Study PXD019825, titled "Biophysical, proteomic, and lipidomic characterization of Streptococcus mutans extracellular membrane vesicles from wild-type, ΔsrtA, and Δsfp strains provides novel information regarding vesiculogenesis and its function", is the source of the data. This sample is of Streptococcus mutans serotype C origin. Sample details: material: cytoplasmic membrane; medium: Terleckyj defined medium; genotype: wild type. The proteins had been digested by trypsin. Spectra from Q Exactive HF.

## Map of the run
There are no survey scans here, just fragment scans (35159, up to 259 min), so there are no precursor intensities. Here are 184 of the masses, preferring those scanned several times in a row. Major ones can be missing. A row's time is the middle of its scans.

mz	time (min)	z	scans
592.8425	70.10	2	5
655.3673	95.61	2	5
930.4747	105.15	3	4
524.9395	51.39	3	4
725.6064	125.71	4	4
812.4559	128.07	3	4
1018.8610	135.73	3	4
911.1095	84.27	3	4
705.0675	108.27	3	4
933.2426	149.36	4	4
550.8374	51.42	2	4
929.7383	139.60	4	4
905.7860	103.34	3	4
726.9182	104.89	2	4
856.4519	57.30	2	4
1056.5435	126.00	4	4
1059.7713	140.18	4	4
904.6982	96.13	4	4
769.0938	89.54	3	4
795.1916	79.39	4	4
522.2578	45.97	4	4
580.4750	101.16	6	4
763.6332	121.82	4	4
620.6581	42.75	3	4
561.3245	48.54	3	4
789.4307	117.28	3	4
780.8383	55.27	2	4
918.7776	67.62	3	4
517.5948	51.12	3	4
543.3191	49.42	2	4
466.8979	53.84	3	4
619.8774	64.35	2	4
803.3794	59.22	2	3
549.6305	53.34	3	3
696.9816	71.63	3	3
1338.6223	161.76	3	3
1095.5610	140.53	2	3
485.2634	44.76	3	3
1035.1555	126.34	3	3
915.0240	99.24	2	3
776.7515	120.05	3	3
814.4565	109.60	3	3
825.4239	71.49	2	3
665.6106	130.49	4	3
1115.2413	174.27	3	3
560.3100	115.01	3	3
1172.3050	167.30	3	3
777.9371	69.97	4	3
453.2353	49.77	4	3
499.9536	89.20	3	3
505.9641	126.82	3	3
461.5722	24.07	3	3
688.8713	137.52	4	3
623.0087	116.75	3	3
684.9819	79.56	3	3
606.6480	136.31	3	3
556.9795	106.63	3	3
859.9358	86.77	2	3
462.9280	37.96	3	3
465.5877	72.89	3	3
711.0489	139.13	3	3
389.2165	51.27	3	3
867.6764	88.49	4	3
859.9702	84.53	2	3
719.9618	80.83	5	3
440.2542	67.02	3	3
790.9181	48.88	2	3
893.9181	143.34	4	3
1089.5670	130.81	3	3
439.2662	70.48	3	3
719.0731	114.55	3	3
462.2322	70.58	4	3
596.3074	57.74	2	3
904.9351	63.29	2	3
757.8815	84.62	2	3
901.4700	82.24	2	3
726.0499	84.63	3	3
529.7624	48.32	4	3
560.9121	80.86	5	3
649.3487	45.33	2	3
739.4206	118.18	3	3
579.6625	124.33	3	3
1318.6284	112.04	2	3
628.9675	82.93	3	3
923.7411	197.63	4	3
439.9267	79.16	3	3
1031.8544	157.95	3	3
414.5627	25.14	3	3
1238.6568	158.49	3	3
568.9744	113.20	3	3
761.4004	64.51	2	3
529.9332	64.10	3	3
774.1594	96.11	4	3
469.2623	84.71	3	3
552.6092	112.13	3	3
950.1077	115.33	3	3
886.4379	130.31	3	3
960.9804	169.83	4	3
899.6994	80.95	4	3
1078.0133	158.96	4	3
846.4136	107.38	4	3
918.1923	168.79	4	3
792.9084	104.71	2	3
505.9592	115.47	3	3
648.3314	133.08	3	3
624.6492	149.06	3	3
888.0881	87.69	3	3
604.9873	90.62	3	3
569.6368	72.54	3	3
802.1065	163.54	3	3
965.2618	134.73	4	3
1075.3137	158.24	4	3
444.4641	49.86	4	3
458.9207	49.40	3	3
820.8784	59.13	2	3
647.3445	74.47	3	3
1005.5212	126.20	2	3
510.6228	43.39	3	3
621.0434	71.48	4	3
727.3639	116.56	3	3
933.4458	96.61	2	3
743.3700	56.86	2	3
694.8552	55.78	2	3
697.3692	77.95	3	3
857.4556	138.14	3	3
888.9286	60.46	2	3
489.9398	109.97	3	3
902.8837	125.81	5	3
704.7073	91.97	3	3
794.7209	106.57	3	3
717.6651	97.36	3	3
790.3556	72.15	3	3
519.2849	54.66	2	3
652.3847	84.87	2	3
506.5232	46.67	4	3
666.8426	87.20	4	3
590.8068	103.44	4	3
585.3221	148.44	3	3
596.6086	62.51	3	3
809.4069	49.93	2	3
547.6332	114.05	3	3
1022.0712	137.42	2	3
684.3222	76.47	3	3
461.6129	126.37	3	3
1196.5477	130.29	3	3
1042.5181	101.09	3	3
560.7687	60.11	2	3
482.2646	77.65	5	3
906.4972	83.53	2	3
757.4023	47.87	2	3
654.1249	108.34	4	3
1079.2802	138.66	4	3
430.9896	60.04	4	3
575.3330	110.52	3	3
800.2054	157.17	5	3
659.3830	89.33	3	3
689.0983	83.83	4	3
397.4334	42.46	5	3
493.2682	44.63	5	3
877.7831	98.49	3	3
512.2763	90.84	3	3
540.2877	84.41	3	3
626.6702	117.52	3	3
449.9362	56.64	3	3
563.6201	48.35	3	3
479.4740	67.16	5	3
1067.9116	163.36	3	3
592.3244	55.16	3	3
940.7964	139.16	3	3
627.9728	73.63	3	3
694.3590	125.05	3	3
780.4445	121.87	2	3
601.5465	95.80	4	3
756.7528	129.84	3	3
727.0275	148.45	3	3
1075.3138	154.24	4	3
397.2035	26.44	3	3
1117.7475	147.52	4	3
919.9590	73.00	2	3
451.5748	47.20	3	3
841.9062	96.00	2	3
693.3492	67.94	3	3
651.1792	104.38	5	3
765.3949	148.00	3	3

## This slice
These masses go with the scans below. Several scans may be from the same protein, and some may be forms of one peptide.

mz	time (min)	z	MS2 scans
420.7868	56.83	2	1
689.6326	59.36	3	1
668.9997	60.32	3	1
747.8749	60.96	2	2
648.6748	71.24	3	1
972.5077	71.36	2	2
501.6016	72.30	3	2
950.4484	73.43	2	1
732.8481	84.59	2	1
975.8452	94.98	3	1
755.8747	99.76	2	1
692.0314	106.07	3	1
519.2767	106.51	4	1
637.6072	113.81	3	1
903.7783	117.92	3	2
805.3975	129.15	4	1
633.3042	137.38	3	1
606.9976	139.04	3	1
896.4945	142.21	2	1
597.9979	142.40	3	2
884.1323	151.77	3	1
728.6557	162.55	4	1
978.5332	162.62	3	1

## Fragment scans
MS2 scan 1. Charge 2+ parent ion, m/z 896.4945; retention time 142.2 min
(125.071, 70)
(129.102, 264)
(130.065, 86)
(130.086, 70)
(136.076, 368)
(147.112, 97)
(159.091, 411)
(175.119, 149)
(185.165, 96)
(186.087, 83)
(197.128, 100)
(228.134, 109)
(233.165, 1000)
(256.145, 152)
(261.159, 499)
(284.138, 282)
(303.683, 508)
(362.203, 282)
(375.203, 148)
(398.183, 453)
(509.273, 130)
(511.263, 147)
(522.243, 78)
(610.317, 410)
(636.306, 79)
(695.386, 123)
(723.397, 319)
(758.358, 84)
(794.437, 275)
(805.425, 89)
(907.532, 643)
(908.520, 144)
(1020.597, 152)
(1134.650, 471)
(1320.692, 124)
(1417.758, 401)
Putative peptide: FINPWNILAITFTNK
Chance of being right: 0.98
Source protein: ATP-dependent DNA helicase (pcrA, A0AAX1K3J8)
Labelled peaks: y1-H2O 129.102, y1-NH3 130.086, y1 147.112, immonium W 159.091, int IN 228.134, a2 233.165, int PW-CO 256.145, b2 261.159, int PW 284.138, y3 362.203, b3 375.203, int NPW 398.183, y4 509.273, int INPW 511.263, y5 610.317, int PWNILA 695.386, y6 723.397, y7 794.437, y8 907.532, y9 1020.597, y10 1134.650, y12 1417.758

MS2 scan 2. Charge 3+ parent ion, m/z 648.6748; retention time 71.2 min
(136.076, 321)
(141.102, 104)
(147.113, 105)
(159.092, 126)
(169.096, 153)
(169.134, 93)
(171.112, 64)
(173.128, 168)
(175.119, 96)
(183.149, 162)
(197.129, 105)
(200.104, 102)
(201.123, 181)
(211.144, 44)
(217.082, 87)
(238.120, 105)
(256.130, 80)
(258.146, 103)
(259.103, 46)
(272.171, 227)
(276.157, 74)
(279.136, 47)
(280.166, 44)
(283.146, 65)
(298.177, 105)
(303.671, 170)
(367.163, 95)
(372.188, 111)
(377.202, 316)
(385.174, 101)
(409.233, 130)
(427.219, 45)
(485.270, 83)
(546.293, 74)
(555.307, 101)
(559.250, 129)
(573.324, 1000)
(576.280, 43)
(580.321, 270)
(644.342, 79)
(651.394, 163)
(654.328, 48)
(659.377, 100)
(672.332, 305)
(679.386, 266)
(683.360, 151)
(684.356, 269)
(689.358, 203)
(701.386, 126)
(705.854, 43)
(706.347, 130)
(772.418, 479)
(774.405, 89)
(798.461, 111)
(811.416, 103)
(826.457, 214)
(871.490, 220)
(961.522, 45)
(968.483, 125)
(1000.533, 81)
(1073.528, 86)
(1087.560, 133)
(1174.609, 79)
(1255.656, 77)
Putative peptide: LSGNIGFPASEVAQPVTEK
Chance of being right: 0.99
Source protein: UDP-N-acetylmuramoylalanine--D-glutamate ligase (murD, Q8DVE3)
Labelled peaks: int PA-CO 141.102, y1 147.113, int PA 169.096, int PV-CO 169.134, int IG 171.112, a2 173.128, int PV 197.129, int AQ 200.104, b2 201.123, int SE 217.082, int PAS-H2O 238.120, int PAS 256.130, b3 258.146, int SGN 259.103, y2 276.157, int PVT-H2O 280.166, int PVT 298.177, b4 372.188, y3 377.202, int PASE 385.174, int PVTE 427.219, b5 485.270, y5-H2O 555.307, y5 573.324, b7-NH3 672.332, y6-H2O 683.360, y6-NH3 684.356, b7 689.358, y6 701.386, y7 772.418, y8 871.490, y9 1000.533, b11 1073.528, y10 1087.560, y12 1255.656

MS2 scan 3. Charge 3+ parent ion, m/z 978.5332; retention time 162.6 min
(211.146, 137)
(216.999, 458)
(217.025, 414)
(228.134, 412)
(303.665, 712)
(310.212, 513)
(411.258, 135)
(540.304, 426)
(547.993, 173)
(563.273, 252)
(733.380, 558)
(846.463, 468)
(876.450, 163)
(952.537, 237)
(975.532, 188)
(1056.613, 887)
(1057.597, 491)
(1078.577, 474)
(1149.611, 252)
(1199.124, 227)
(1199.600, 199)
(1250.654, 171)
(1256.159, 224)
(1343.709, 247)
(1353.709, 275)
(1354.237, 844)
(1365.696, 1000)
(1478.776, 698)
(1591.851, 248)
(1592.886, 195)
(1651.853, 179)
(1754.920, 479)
Putative peptide: NIPVITEVELAYLISEAPIIGITGSNGK and a sodium ion in place of a proton (+21.982 Da), position not fixed by the fragments
Chance of being right: 0.40
Source protein: UDP-N-acetylmuramoylalanine--D-glutamate ligase (murD, Q8DVE3), if the peptide is right
Labelled peaks: b2 228.134, int IPV 310.212, int PVIT 411.258, int PVITE 540.304, y6 563.273, y8 733.380, y9 846.463, y11 1056.613, y23²⁺ 1199.124, y26²⁺ 1353.709, y14 1365.696, y15 1478.776, y16 1591.851, y17 1754.920

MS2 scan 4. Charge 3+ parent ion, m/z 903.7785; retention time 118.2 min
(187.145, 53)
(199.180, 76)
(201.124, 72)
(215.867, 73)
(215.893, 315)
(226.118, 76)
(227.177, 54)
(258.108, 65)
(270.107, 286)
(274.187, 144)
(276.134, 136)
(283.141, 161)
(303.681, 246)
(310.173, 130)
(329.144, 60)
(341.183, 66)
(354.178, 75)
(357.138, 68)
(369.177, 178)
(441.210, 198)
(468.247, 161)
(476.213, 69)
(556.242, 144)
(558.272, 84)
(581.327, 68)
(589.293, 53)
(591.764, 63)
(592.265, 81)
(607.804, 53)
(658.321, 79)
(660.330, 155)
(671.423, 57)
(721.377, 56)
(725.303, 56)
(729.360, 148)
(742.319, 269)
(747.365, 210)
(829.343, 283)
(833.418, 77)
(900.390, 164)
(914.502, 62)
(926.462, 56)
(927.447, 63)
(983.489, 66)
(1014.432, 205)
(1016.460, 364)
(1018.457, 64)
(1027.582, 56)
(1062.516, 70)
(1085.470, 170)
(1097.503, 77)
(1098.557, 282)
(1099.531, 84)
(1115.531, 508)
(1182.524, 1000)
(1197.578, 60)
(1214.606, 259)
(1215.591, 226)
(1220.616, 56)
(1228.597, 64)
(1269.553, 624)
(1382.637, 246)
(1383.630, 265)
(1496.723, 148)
Putative peptide: IAFQEASPGDVVLLSPANASWDMYK
Chance of being right: 0.99
Source protein: UDP-N-acetylmuramoylalanine--D-glutamate ligase (murD, Q8DVE3)
Labelled peaks: int LL-CO 199.180, int LS 201.124, int LL 227.177, int QE 258.108, y4-NH3²⁺ 270.107, int FQ 276.134, int PAN 283.141, y2 310.173, int QEA 329.144, int PANA 354.178, int SPGD 357.138, int PGDV 369.177, y3 441.210, int PGDVV 468.247, int AFQE 476.213, y4 556.242, int PGDVVL 581.327, b5 589.293, y10²⁺ 591.764, y10²⁺ 13C 592.265, b6 660.330, b7-H2O 729.360, y5 742.319, b7 747.365, y6 829.343, y7 900.390, y8 1014.432, b10 1016.460, y9 1085.470, b11 1115.531, y10 1182.524, b12-NH3 1197.578, b12 1214.606, y11 1269.553, y12 1382.637, y12 13C 1383.630

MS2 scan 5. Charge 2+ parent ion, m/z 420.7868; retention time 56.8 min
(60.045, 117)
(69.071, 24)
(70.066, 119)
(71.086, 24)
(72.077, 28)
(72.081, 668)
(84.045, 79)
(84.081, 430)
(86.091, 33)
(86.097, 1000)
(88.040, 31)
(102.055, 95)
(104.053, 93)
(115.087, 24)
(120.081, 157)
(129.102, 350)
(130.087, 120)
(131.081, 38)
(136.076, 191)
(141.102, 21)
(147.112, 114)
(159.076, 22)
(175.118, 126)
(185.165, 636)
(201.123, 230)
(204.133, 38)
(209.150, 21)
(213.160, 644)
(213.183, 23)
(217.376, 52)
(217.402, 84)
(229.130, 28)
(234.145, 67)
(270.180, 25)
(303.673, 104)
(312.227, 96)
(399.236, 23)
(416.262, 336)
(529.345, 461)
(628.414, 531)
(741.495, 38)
Putative peptide: VLVLGLAR
Chance of being right: 0.99
Source protein: UDP-N-acetylmuramoylalanine--D-glutamate ligase (murD, Q8DVE3)
Labelled peaks: immonium V 72.081, immonium L/I 86.097, y1 175.118, a2 185.165, b2 213.160, y2-NH3 229.130, int VLG 270.180, b3 312.227, y4-NH3 399.236, y4 416.262, y5 529.345, y6 628.414, y7 741.495

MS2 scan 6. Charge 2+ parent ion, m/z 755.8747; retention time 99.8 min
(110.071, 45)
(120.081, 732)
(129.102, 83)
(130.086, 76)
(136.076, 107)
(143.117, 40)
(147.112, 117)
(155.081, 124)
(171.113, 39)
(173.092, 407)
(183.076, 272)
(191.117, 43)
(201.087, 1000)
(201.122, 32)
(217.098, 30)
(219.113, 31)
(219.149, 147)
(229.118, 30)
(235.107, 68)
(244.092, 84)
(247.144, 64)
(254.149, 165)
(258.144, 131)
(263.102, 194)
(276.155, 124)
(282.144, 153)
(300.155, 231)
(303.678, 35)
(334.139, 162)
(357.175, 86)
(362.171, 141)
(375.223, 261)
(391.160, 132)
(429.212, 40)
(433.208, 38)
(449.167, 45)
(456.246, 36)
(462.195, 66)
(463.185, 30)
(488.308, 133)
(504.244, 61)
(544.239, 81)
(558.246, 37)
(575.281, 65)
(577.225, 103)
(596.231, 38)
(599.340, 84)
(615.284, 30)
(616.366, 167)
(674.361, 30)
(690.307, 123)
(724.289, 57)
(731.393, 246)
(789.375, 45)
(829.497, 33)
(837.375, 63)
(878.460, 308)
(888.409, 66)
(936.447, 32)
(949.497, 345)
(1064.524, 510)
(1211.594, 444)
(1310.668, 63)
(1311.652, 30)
Putative peptide: AEQM[+15.9949]LFITNANSR
Chance of being right: 0.25
Source protein: ATP-dependent DNA helicase (pcrA, A0AAX1K3J8), if the peptide is right
Labelled peaks: immonium F 120.081, a2 173.092, b2-H2O 183.076, b2 201.087, y4-H2O 429.212, y5-NH3 544.239, b9 1064.524, y11 1310.668

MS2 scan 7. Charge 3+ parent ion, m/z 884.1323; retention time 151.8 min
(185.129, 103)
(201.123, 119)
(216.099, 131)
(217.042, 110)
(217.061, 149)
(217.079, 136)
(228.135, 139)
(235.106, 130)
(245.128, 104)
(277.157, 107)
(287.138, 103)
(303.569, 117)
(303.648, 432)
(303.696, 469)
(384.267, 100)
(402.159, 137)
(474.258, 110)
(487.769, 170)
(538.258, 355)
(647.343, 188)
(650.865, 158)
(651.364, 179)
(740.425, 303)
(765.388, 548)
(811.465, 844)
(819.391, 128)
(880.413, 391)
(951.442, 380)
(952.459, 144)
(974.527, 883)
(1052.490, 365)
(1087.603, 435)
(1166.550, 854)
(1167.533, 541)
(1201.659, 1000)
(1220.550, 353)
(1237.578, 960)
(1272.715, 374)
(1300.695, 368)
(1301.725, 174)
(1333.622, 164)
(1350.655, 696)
Putative peptide: EIRDIIAYLNVIANTADNISFER
Chance of being right: 0.99
Source protein: a variant or close relative of ATP-dependent DNA helicase (pcrA, A0AAX1K3J8)
Labelled peaks: int IA 185.129, int IS 201.123, int NT 216.099, int LN 228.135, int AY 235.106, y2-NH3 287.138, int NTAD 402.159, b8²⁺ 487.769, y4 538.258, b11²⁺ 650.865, b11²⁺ 13C 651.364, b6 740.425, y6 765.388, b7 811.465, y7 880.413, y8 951.442, b8 974.527, y9 1052.490, b9 1087.603, y10 1166.550, b10 1201.659, y11-NH3 1220.550, y11 1237.578, y12-NH3 1333.622, y12 1350.655

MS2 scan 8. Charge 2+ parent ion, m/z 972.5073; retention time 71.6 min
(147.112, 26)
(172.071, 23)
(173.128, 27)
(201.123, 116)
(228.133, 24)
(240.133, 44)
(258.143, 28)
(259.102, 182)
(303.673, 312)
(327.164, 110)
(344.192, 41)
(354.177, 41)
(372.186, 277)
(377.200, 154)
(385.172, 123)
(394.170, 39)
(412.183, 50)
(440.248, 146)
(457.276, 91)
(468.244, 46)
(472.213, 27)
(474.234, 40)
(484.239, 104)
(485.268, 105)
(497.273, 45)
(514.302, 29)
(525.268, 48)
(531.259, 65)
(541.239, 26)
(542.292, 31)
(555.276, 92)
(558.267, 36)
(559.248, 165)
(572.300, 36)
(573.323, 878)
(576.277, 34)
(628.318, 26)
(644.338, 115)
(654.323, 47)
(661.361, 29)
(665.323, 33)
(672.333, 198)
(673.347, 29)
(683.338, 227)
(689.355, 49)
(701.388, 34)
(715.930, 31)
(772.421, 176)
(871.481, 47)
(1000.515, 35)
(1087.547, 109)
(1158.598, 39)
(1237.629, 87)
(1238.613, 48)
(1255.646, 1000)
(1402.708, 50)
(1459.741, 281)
Same neutral mass as scan 2, at another charge and at about the same time. Shared peaks include scan 2's y3, y5, y6, y7, y8, y9, y10 and y12.
Putative peptide: LSGNIGFPASEVAQPVTEK
Chance of being right: 0.99
Source protein: UDP-N-acetylmuramoylalanine--D-glutamate ligase (murD, Q8DVE3)
Labelled peaks: y1 147.112, int GN 172.071, a2 173.128, b2 201.123, int NI 228.133, b3-H2O 240.133, b3 258.143, int SGN 259.102, a4 344.192, b4-H2O 354.177, b4 372.186, y3 377.200, int PASE 385.172, a5 457.276, b5-NH3 468.244, int PASEV 484.239, b5 485.268, b6-NH3 525.268, b6 542.292, int PASEVA 555.276, y5 573.323, y12²⁺ 628.318, a7 661.361, b7-NH3 672.333, b7 689.355, y6 701.388, y7 772.421, y8 871.481, y9 1000.515, y10 1087.547, y11 1158.598, y12-H2O 1237.629, y12-NH3 1238.613, y12 1255.646, y13 1402.708, y14 1459.741

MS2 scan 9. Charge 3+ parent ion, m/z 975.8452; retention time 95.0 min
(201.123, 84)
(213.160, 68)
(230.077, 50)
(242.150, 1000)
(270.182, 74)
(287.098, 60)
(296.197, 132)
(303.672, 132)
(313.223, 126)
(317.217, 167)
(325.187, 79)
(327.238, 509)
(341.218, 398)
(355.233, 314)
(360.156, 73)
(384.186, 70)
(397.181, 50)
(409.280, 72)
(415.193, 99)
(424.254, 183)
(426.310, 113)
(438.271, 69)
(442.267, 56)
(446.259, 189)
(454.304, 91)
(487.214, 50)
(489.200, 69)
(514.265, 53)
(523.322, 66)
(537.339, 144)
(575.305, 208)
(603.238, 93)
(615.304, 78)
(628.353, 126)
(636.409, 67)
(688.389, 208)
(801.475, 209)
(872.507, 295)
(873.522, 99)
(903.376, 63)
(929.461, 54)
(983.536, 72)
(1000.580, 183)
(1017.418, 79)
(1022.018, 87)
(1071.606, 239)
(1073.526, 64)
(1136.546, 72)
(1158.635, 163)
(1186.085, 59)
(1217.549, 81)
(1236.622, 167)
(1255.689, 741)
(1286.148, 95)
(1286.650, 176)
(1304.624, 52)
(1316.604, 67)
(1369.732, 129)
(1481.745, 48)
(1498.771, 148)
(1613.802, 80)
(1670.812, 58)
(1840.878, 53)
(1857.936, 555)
Putative peptide: LGAIVTVNDGKPFDENPSAQALLEEGIK
Chance of being right: 0.99
Source protein: UDP-N-acetylmuramoylalanine--D-glutamate ligase (murD, Q8DVE3)
Labelled peaks: int VT 201.123, int IV 213.160, int ND 230.077, b3 242.150, int NDG 287.098, y3 317.217, a4 327.238, int GAIV 341.218, b4 355.233, int PFD 360.156, int PSAQ 384.186, int NDGK 415.193, a5 426.310, y4 446.259, b5 454.304, int PFDE 489.200, b6-H2O 537.339, y5 575.305, int PFDEN 603.238, y12²⁺ 628.353, b7-H2O 636.409, y6 688.389, y7 801.475, y8 872.507, y17²⁺ 929.461, y9-NH3 983.536, y9 1000.580, y19²⁺ 1022.018, y10 1071.606, y21²⁺ 1136.546, y11 1158.635, y22²⁺ 1186.085, y23²⁺ 1236.622, y12 1255.689, y24²⁺ 1286.148, y24²⁺ 13C 1286.650, y13 1369.732, y14-NH3 1481.745, y14 1498.771, y15 1613.802, b16 1670.812, y17-NH3 1840.878, y17 1857.936

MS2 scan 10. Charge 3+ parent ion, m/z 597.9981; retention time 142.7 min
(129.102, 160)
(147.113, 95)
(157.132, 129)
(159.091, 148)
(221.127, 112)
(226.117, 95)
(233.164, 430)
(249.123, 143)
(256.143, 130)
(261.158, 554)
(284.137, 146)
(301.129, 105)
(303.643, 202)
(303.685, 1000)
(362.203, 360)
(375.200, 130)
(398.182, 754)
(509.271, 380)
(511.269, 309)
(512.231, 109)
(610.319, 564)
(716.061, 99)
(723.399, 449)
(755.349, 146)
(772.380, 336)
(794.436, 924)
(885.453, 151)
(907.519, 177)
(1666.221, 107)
The same neutral mass as scan 1, in a different charge state and at about the same time. Shared peaks include scan 1's b3, y1, y3, y4, y5, y6, y7 and y8.
Putative peptide: FINPWNILAITFTNK
Chance of being right: 0.99
Source protein: ATP-dependent DNA helicase (pcrA, A0AAX1K3J8)
Labelled peaks: y1-H2O 129.102, y1 147.113, immonium W 159.091, int TF-CO 221.127, a2 233.164, int TF 249.123, int PW-CO 256.143, b2 261.158, int PW 284.137, int WN 301.129, y3 362.203, b3 375.200, int NPW 398.182, y4 509.271, y5 610.319, y6 723.399, b6-NH3 755.349, b6 772.380, y7 794.436, b7 885.453, y8 907.519

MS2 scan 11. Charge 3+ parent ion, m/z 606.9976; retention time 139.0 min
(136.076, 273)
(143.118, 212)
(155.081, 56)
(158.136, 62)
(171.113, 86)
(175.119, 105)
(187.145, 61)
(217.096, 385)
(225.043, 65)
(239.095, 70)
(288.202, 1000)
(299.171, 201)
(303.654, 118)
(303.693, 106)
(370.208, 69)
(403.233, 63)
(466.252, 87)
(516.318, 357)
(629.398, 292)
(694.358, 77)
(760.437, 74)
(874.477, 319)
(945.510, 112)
Putative peptide: AVQAVYELANMIIDLR
Chance of being right: 0.99
Source protein: ATP-dependent DNA helicase (pcrA, A0AAX1K3J8)
Labelled peaks: immonium Y 136.076, a2 143.118, b2 171.113, y1 175.119, y2 288.202, b3 299.171, b4 370.208, y3 403.233, y4 516.318, y5 629.398, y6 760.437, b8 874.477, b9 945.510

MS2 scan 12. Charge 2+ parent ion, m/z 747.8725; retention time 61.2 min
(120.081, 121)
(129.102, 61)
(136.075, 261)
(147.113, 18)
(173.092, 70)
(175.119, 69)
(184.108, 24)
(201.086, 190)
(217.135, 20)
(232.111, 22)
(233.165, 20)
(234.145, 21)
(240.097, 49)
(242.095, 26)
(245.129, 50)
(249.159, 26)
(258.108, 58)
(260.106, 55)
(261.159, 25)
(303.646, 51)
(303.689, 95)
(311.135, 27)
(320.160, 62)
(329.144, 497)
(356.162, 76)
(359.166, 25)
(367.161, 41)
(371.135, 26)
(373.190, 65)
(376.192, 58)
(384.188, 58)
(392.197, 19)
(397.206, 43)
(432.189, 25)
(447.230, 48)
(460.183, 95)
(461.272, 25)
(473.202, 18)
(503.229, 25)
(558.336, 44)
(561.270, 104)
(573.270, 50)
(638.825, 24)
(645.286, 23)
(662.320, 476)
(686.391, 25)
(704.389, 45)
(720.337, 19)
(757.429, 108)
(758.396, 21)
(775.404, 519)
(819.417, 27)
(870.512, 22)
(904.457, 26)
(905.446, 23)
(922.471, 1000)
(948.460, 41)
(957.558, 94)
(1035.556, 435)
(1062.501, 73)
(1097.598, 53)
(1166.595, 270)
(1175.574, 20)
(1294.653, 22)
Putative peptide: AEQMLFITNANSR
Chance of being right: 0.99
Source protein: ATP-dependent DNA helicase (pcrA, A0AAX1K3J8)
Labelled peaks: immonium F 120.081, a2 173.092, y1 175.119, b2 201.086, int ML-CO 217.135, int QM-CO 232.111, int LF-CO 233.165, int EQ-H2O 240.097, int ML 245.129, int EQ 258.108, int QM 260.106, int LF 261.159, b3-H2O 311.135, b3 329.144, y3-NH3 359.166, int QML 373.190, y3 376.192, int MLF 392.197, a4 432.189, y4 447.230, b4 460.183, y5 561.270, b5 573.270, y11-H2O²⁺ 638.825, y6 662.320, b6 720.337, y7 775.404, y8-H2O 904.457, y8-NH3 905.446, y8 922.471, y9 1035.556, y10 1166.595, y11 1294.653
Another precursor seems to contribute: GVYLNEDGSVNLSK [z=2] - y1 147.113, y2 234.145, b3 320.160, y4 461.272, y7 704.389, y8 819.417, y9 948.460, y10 1062.501

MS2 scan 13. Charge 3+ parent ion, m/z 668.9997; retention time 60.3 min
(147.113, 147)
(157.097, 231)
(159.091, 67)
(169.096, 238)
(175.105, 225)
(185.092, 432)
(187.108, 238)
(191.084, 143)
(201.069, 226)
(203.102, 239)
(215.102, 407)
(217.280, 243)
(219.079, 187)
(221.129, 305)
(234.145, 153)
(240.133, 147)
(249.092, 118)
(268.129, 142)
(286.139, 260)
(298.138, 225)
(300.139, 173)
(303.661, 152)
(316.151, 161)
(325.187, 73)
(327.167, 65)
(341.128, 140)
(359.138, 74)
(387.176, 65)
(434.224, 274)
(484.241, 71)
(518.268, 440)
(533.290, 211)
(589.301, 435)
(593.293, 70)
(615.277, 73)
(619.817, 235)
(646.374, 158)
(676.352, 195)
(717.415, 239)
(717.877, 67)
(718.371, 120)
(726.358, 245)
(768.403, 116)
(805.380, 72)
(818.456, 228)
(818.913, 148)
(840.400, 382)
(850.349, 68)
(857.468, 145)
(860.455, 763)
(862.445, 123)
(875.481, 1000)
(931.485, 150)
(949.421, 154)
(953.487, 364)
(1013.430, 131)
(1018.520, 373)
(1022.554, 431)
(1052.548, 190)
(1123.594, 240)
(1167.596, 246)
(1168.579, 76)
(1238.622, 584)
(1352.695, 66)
Putative peptide: TTTTTM[+15.9949]IADVLNHAGQSAR via the M+1 peak
Chance of being right: 0.99
Source protein: UDP-N-acetylmuramoylalanine--D-glutamate ligase (murD, Q8DVE3)
Labelled peaks: a2 175.105, b2-H2O 185.092, b2 203.102, b3-H2O 286.139, y5 518.268, y6 589.301, y12²⁺ 619.817, y13²⁺ 676.352, y7 726.358, y8 840.400, y9 953.487, y10 1052.548, y11 1167.596, y12 1238.622

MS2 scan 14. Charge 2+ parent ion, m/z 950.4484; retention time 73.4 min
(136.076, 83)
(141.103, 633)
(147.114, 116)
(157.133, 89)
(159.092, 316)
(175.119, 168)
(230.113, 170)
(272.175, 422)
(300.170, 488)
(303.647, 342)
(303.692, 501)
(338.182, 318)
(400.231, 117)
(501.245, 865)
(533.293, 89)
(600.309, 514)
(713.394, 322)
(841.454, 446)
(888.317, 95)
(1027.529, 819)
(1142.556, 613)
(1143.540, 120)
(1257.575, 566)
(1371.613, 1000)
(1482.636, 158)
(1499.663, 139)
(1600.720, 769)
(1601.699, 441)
Putative peptide: LWTQNDDGEQIVYYR
Chance of being right: 0.99
Source protein: ATP-dependent DNA helicase (pcrA, A0AAX1K3J8)
Labelled peaks: immonium Y 136.076, immonium W 159.092, y1 175.119, int TQ 230.113, a2 272.175, b2 300.170, y2 338.182, y3 501.245, y4 600.309, y5 713.394, y6 841.454, y9 1142.556, y10 1257.575, y11 1371.613, y12-NH3 1482.636, y12 1499.663, y13 1600.720

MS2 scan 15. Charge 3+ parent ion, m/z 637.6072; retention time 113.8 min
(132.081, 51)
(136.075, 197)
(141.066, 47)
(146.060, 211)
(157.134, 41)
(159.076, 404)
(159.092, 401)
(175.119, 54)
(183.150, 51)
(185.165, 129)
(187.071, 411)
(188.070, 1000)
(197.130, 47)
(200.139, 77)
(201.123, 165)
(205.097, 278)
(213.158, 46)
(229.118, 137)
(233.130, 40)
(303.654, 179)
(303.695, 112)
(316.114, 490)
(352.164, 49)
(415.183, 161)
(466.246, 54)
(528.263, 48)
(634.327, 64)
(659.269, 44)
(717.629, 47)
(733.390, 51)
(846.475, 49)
Putative peptide: DAEVIDEEDDNKWFW
Chance of being right: 0.90
Source protein: PspC domain-containing protein (IGS65_004295, A0AAX1K4N6)
Labelled peaks: a2 159.076, immonium W 159.092, int VI-CO 185.165, b2 187.071, int EV-CO 201.123, y1 205.097, int VI 213.158, int EV 229.118, b3 316.114, y2 352.164, b4 415.183, b5 528.263

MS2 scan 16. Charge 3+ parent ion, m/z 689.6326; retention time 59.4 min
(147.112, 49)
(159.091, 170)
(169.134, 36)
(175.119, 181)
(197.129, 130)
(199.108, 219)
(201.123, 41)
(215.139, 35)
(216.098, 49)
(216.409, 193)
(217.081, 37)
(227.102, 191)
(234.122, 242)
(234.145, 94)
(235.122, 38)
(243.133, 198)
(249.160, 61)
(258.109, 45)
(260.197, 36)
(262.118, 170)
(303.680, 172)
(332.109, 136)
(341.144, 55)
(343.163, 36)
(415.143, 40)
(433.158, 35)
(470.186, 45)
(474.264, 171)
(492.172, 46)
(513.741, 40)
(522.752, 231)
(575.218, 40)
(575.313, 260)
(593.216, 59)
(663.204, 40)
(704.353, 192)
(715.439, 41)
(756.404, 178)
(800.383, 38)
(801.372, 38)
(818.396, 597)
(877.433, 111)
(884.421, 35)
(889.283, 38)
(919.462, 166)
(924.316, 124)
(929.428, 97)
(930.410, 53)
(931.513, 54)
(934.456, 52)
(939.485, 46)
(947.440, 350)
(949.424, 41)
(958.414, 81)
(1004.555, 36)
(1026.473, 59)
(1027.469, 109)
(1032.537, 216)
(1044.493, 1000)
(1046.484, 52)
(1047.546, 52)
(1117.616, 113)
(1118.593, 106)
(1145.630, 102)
Putative peptide: NFDDTTDDVPENETGLER
Chance of being right: 0.99
Source protein: ATP-dependent DNA helicase (pcrA, A0AAX1K3J8)
Labelled peaks: int VP-CO 169.134, y1 175.119, int VP 197.129, int PE-CO 199.108, int LE-CO 215.139, int DT 217.081, int PE 227.102, a2 234.122, int LE 243.133, b2 262.118, int DDT 332.109, int PEN 341.144, int DDTT 433.158, int PENE 470.186, y4 474.264, b4 492.172, y9-H2O²⁺ 513.741, y9²⁺ 522.752, y5 575.313, b5 593.216, y6 704.353, y7-H2O 800.383, y7-NH3 801.372, y7 818.396, b8 924.316, y8-H2O 929.428, y8-NH3 930.410, y8 947.440, y9-H2O 1026.473, y9-NH3 1027.469, y9 1044.493

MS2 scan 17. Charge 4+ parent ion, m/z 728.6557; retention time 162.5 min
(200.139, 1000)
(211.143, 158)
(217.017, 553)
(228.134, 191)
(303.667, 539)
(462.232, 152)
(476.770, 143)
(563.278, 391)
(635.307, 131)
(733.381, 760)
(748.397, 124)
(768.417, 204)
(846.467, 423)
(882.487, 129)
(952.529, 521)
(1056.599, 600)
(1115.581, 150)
Putative peptide: NIPVITEVELAYLISEAPIIGITGSNGK
Chance of being right: 0.60
Source protein: UDP-N-acetylmuramoylalanine--D-glutamate ligase (murD, Q8DVE3), if the peptide is right
Labelled peaks: a2 200.139, int IP 211.143, b2 228.134, y5 462.232, y6 563.278, y8 733.381, y9 846.467, y11 1056.599

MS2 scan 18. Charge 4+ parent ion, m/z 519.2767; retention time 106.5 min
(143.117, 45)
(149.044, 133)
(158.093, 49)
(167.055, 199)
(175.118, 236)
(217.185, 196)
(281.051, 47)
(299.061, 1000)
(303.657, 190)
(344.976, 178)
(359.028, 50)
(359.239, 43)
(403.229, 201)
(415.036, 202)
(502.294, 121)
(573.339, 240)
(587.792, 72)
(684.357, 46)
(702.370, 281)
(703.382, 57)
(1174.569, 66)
Putative peptide: SKLDHYSITEVVEAVLDR
Chance of being right: 0.90
Source protein: ATP-dependent DNA helicase (pcrA, A0AAX1K3J8)
Labelled peaks: y1-NH3 158.093, y1 175.118, y3 403.229, y4 502.294, y5 573.339, b10²⁺ 587.792, y6-H2O 684.357, y6 702.370, b10 1174.569

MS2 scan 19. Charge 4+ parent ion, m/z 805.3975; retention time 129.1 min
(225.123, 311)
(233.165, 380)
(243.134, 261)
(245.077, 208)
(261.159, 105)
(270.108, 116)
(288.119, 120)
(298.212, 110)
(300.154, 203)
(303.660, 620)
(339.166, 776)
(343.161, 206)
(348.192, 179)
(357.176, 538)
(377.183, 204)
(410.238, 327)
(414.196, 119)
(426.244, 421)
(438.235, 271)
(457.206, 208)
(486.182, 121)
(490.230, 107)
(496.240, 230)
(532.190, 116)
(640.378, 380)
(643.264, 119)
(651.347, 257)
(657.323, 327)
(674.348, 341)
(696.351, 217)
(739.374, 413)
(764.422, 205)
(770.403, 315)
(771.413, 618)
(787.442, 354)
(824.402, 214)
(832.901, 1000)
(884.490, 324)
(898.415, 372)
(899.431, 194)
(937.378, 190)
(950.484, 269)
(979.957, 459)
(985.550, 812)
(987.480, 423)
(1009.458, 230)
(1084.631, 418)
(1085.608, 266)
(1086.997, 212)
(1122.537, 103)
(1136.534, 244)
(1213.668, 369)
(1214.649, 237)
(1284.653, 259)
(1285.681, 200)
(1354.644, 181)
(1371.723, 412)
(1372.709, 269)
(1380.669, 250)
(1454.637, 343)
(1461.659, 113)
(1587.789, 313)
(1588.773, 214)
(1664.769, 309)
Putative peptide: FLNDLALIADTDEAESESAEVTLMTLHAAK
Chance of being right: 0.90
Source protein: ATP-dependent DNA helicase (pcrA, A0AAX1K3J8)
Labelled peaks: a2 233.165, b2 261.159, int ADT-H2O 270.108, int ADT 288.119, int LAL 298.212, int DLA 300.154, int LND 343.161, int NDLA 414.196, y4 426.244, b4 490.230, y6 640.378, b6-NH3 657.323, b6 674.348, b7-NH3 770.403, y7 771.413, b7 787.442, y8 884.490, y9 985.550, y10 1084.631, y11 1213.668, b12-H2O 1284.653, y13 1371.723, y15 1587.789

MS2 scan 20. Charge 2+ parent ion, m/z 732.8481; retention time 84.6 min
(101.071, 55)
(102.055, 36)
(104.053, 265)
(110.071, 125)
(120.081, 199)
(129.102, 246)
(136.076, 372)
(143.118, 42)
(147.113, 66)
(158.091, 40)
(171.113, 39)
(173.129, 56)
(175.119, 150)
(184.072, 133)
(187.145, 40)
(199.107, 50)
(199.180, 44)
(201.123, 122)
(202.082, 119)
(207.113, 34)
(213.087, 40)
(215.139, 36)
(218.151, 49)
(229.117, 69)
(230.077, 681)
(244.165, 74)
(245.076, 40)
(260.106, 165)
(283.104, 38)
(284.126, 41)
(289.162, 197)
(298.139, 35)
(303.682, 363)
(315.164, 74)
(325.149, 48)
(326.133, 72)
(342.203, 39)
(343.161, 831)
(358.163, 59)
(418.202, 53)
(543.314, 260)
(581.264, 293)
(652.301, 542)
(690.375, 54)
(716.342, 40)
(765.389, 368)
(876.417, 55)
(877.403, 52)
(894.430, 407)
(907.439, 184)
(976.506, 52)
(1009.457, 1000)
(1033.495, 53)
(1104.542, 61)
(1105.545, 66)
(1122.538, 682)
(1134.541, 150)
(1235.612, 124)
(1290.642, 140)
Putative peptide: NDLLDEIAYENR
Chance of being right: 0.90
Source protein: ATP-dependent DNA helicase (pcrA, A0AAX1K3J8)
Labelled peaks: immonium E 102.055, immonium Y 136.076, y1-NH3 158.091, y1 175.119, int DL-CO 201.123, a2 202.082, int DL 229.117, b2 230.077, int DE 245.076, y2 289.162, a3 315.164, b3-H2O 325.149, b3-NH3 326.133, int DLL 342.203, b3 343.161, int LDE 358.163, y3 418.202, y4 581.264, y5 652.301, y6 765.389, y7-H2O 876.417, y7-NH3 877.403, y7 894.430, y8 1009.457, y9-H2O 1104.542, y9-H2O 13C 1105.545, y9 1122.538, y10 1235.612

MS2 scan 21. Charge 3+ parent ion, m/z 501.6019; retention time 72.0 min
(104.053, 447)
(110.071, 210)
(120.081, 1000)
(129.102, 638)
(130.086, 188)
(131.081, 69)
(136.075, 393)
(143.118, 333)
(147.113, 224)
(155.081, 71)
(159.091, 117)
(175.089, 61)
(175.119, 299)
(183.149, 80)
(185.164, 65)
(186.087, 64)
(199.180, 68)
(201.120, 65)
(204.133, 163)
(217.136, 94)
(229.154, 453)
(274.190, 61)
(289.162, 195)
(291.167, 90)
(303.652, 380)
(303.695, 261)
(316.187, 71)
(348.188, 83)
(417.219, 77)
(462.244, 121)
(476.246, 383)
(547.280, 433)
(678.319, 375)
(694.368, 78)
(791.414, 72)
Putative peptide: TTEGPLLIMAGAGSGK
Chance of being right: 0.99
Source protein: ATP-dependent DNA helicase (pcrA, A0AAX1K3J8)
Labelled peaks: immonium M 104.053, y1-H2O 129.102, y1-NH3 130.086, y1 147.113, int GAG 186.087, y2 204.133, y3 291.167, y4 348.188, y6 476.246, y7 547.280, y8 678.319, b7-H2O 694.368, y9 791.414

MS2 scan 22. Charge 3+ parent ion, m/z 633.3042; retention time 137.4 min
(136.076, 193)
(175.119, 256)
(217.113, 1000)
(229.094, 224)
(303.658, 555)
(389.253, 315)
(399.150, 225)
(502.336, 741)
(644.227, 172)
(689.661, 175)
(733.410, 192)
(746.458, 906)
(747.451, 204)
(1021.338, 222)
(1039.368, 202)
Putative peptide: QSEAMDFDDLIMLTLR
Chance of being right: 0.90
Source protein: ATP-dependent DNA helicase (pcrA, A0AAX1K3J8)
Labelled peaks: y1 175.119, y3 389.253, b4-NH3 399.150, y4 502.336, y6 746.458, b9 1039.368

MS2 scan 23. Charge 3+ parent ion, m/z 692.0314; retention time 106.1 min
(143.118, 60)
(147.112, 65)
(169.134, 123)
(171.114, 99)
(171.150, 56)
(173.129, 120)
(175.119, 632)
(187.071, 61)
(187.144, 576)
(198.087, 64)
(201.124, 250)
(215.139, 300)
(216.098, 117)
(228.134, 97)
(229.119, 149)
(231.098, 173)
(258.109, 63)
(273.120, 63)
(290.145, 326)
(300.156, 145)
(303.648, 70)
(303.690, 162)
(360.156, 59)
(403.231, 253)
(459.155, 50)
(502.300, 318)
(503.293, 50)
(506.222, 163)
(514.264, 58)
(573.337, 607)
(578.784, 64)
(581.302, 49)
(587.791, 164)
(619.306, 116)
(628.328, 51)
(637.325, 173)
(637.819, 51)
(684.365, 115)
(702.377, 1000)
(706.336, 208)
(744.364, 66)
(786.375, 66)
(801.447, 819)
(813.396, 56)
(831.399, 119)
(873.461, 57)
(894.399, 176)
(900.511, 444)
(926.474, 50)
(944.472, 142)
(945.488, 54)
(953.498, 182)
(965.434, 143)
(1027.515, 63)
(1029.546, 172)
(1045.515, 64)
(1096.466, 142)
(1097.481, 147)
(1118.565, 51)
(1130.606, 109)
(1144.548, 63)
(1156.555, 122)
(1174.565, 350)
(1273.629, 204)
The same neutral mass as scan 18, in a different charge state and at about the same time. The peaks in common include scan 18's b10, b10²⁺, y1, y3, y4, y5 and y6.
Putative peptide: SKLDHYSITEVVEAVLDR
Chance of being right: 0.98
Source protein: ATP-dependent DNA helicase (pcrA, A0AAX1K3J8)
Labelled peaks: int AV-CO 143.118, int AV 171.114, int SI-CO 173.129, y1 175.119, int IT-CO 187.144, int SI 201.124, int IT 215.139, int LD 229.119, int TE 231.098, y2-NH3 273.120, y2 290.145, int VEA 300.156, y3 403.231, y4 502.300, b9-H2O²⁺ 514.264, y5 573.337, b10-H2O²⁺ 578.784, b5 581.302, b10²⁺ 587.791, b11-H2O²⁺ 628.328, b11²⁺ 637.325, y6-H2O 684.365, y6 702.377, b6 744.364, y7 801.447, b7-H2O 813.396, b7 831.399, y8 900.511, b8-H2O 926.474, b8 944.472, b9-H2O 1027.515, y9 1029.546, b9 1045.515, y10 1130.606, b10-H2O 1156.555, b10 1174.565, b11 1273.629
Another precursor seems to contribute: IKTENPGFDAALNTVQSSQADAVMAGMSITDDR [z=5] - y4 506.222, y5 619.306, y6 706.336, y8 894.399, y9 965.434

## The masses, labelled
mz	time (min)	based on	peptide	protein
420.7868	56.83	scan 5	VLVLGLAR	murD
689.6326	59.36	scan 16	NFDDTTDDVPENETGLER	pcrA
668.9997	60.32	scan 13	TTTTTM[+15.9949]IADVLNHAGQSAR via the M+1 peak	murD
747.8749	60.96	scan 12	AEQMLFITNANSR	pcrA
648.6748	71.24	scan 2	LSGNIGFPASEVAQPVTEK	murD
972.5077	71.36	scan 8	LSGNIGFPASEVAQPVTEK	murD
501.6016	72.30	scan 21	TTEGPLLIMAGAGSGK	pcrA
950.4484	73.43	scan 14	LWTQNDDGEQIVYYR	pcrA
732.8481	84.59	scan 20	NDLLDEIAYENR	pcrA
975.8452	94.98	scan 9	LGAIVTVNDGKPFDENPSAQALLEEGIK	murD
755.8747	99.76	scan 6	AEQM[+15.9949]LFITNANSR (only a guess)	pcrA, if the peptide is right
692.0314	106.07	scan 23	SKLDHYSITEVVEAVLDR	pcrA
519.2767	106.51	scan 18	SKLDHYSITEVVEAVLDR	pcrA
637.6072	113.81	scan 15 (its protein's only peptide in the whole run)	DAEVIDEEDDNKWFW	PspC domain-containing protein (A0AAX1K4N6) (rests on one peptide)
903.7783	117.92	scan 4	IAFQEASPGDVVLLSPANASWDMYK	murD
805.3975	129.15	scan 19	FLNDLALIADTDEAESESAEVTLMTLHAAK	pcrA
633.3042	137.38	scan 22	QSEAMDFDDLIMLTLR	pcrA
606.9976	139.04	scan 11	AVQAVYELANMIIDLR	pcrA
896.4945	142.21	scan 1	FINPWNILAITFTNK	pcrA
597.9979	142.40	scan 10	FINPWNILAITFTNK	pcrA
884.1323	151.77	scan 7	EIRDIIAYLNVIANTADNISFER	a variant or close relative of pcrA
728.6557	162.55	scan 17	NIPVITEVELAYLISEAPIIGITGSNGK (uncertain)	murD, if the peptide is right
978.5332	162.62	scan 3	NIPVITEVELAYLISEAPIIGITGSNGK with a sodium ion in place of a proton (+21.982 Da) (unlocalised) (only a guess)	murD, if the peptide is right

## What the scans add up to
- Scans 1, 7, 10, 11, 12, 14, 16, 18, 19, 20, 21, 22 and 23: 11 peptides of ATP-dependent DNA helicase (pcrA, A0AAX1K3J8) or of its close relatives. Scan 6 may belong here too.
- Scans 2, 4, 5, 8, 9 and 13: 5 peptides of UDP-N-acetylmuramoylalanine--D-glutamate ligase (murD, Q8DVE3). These scans cover residues 12-19, 31-58, 124-161 and 408-432 of its 451 residues. Scans 3 and 17 may belong here too.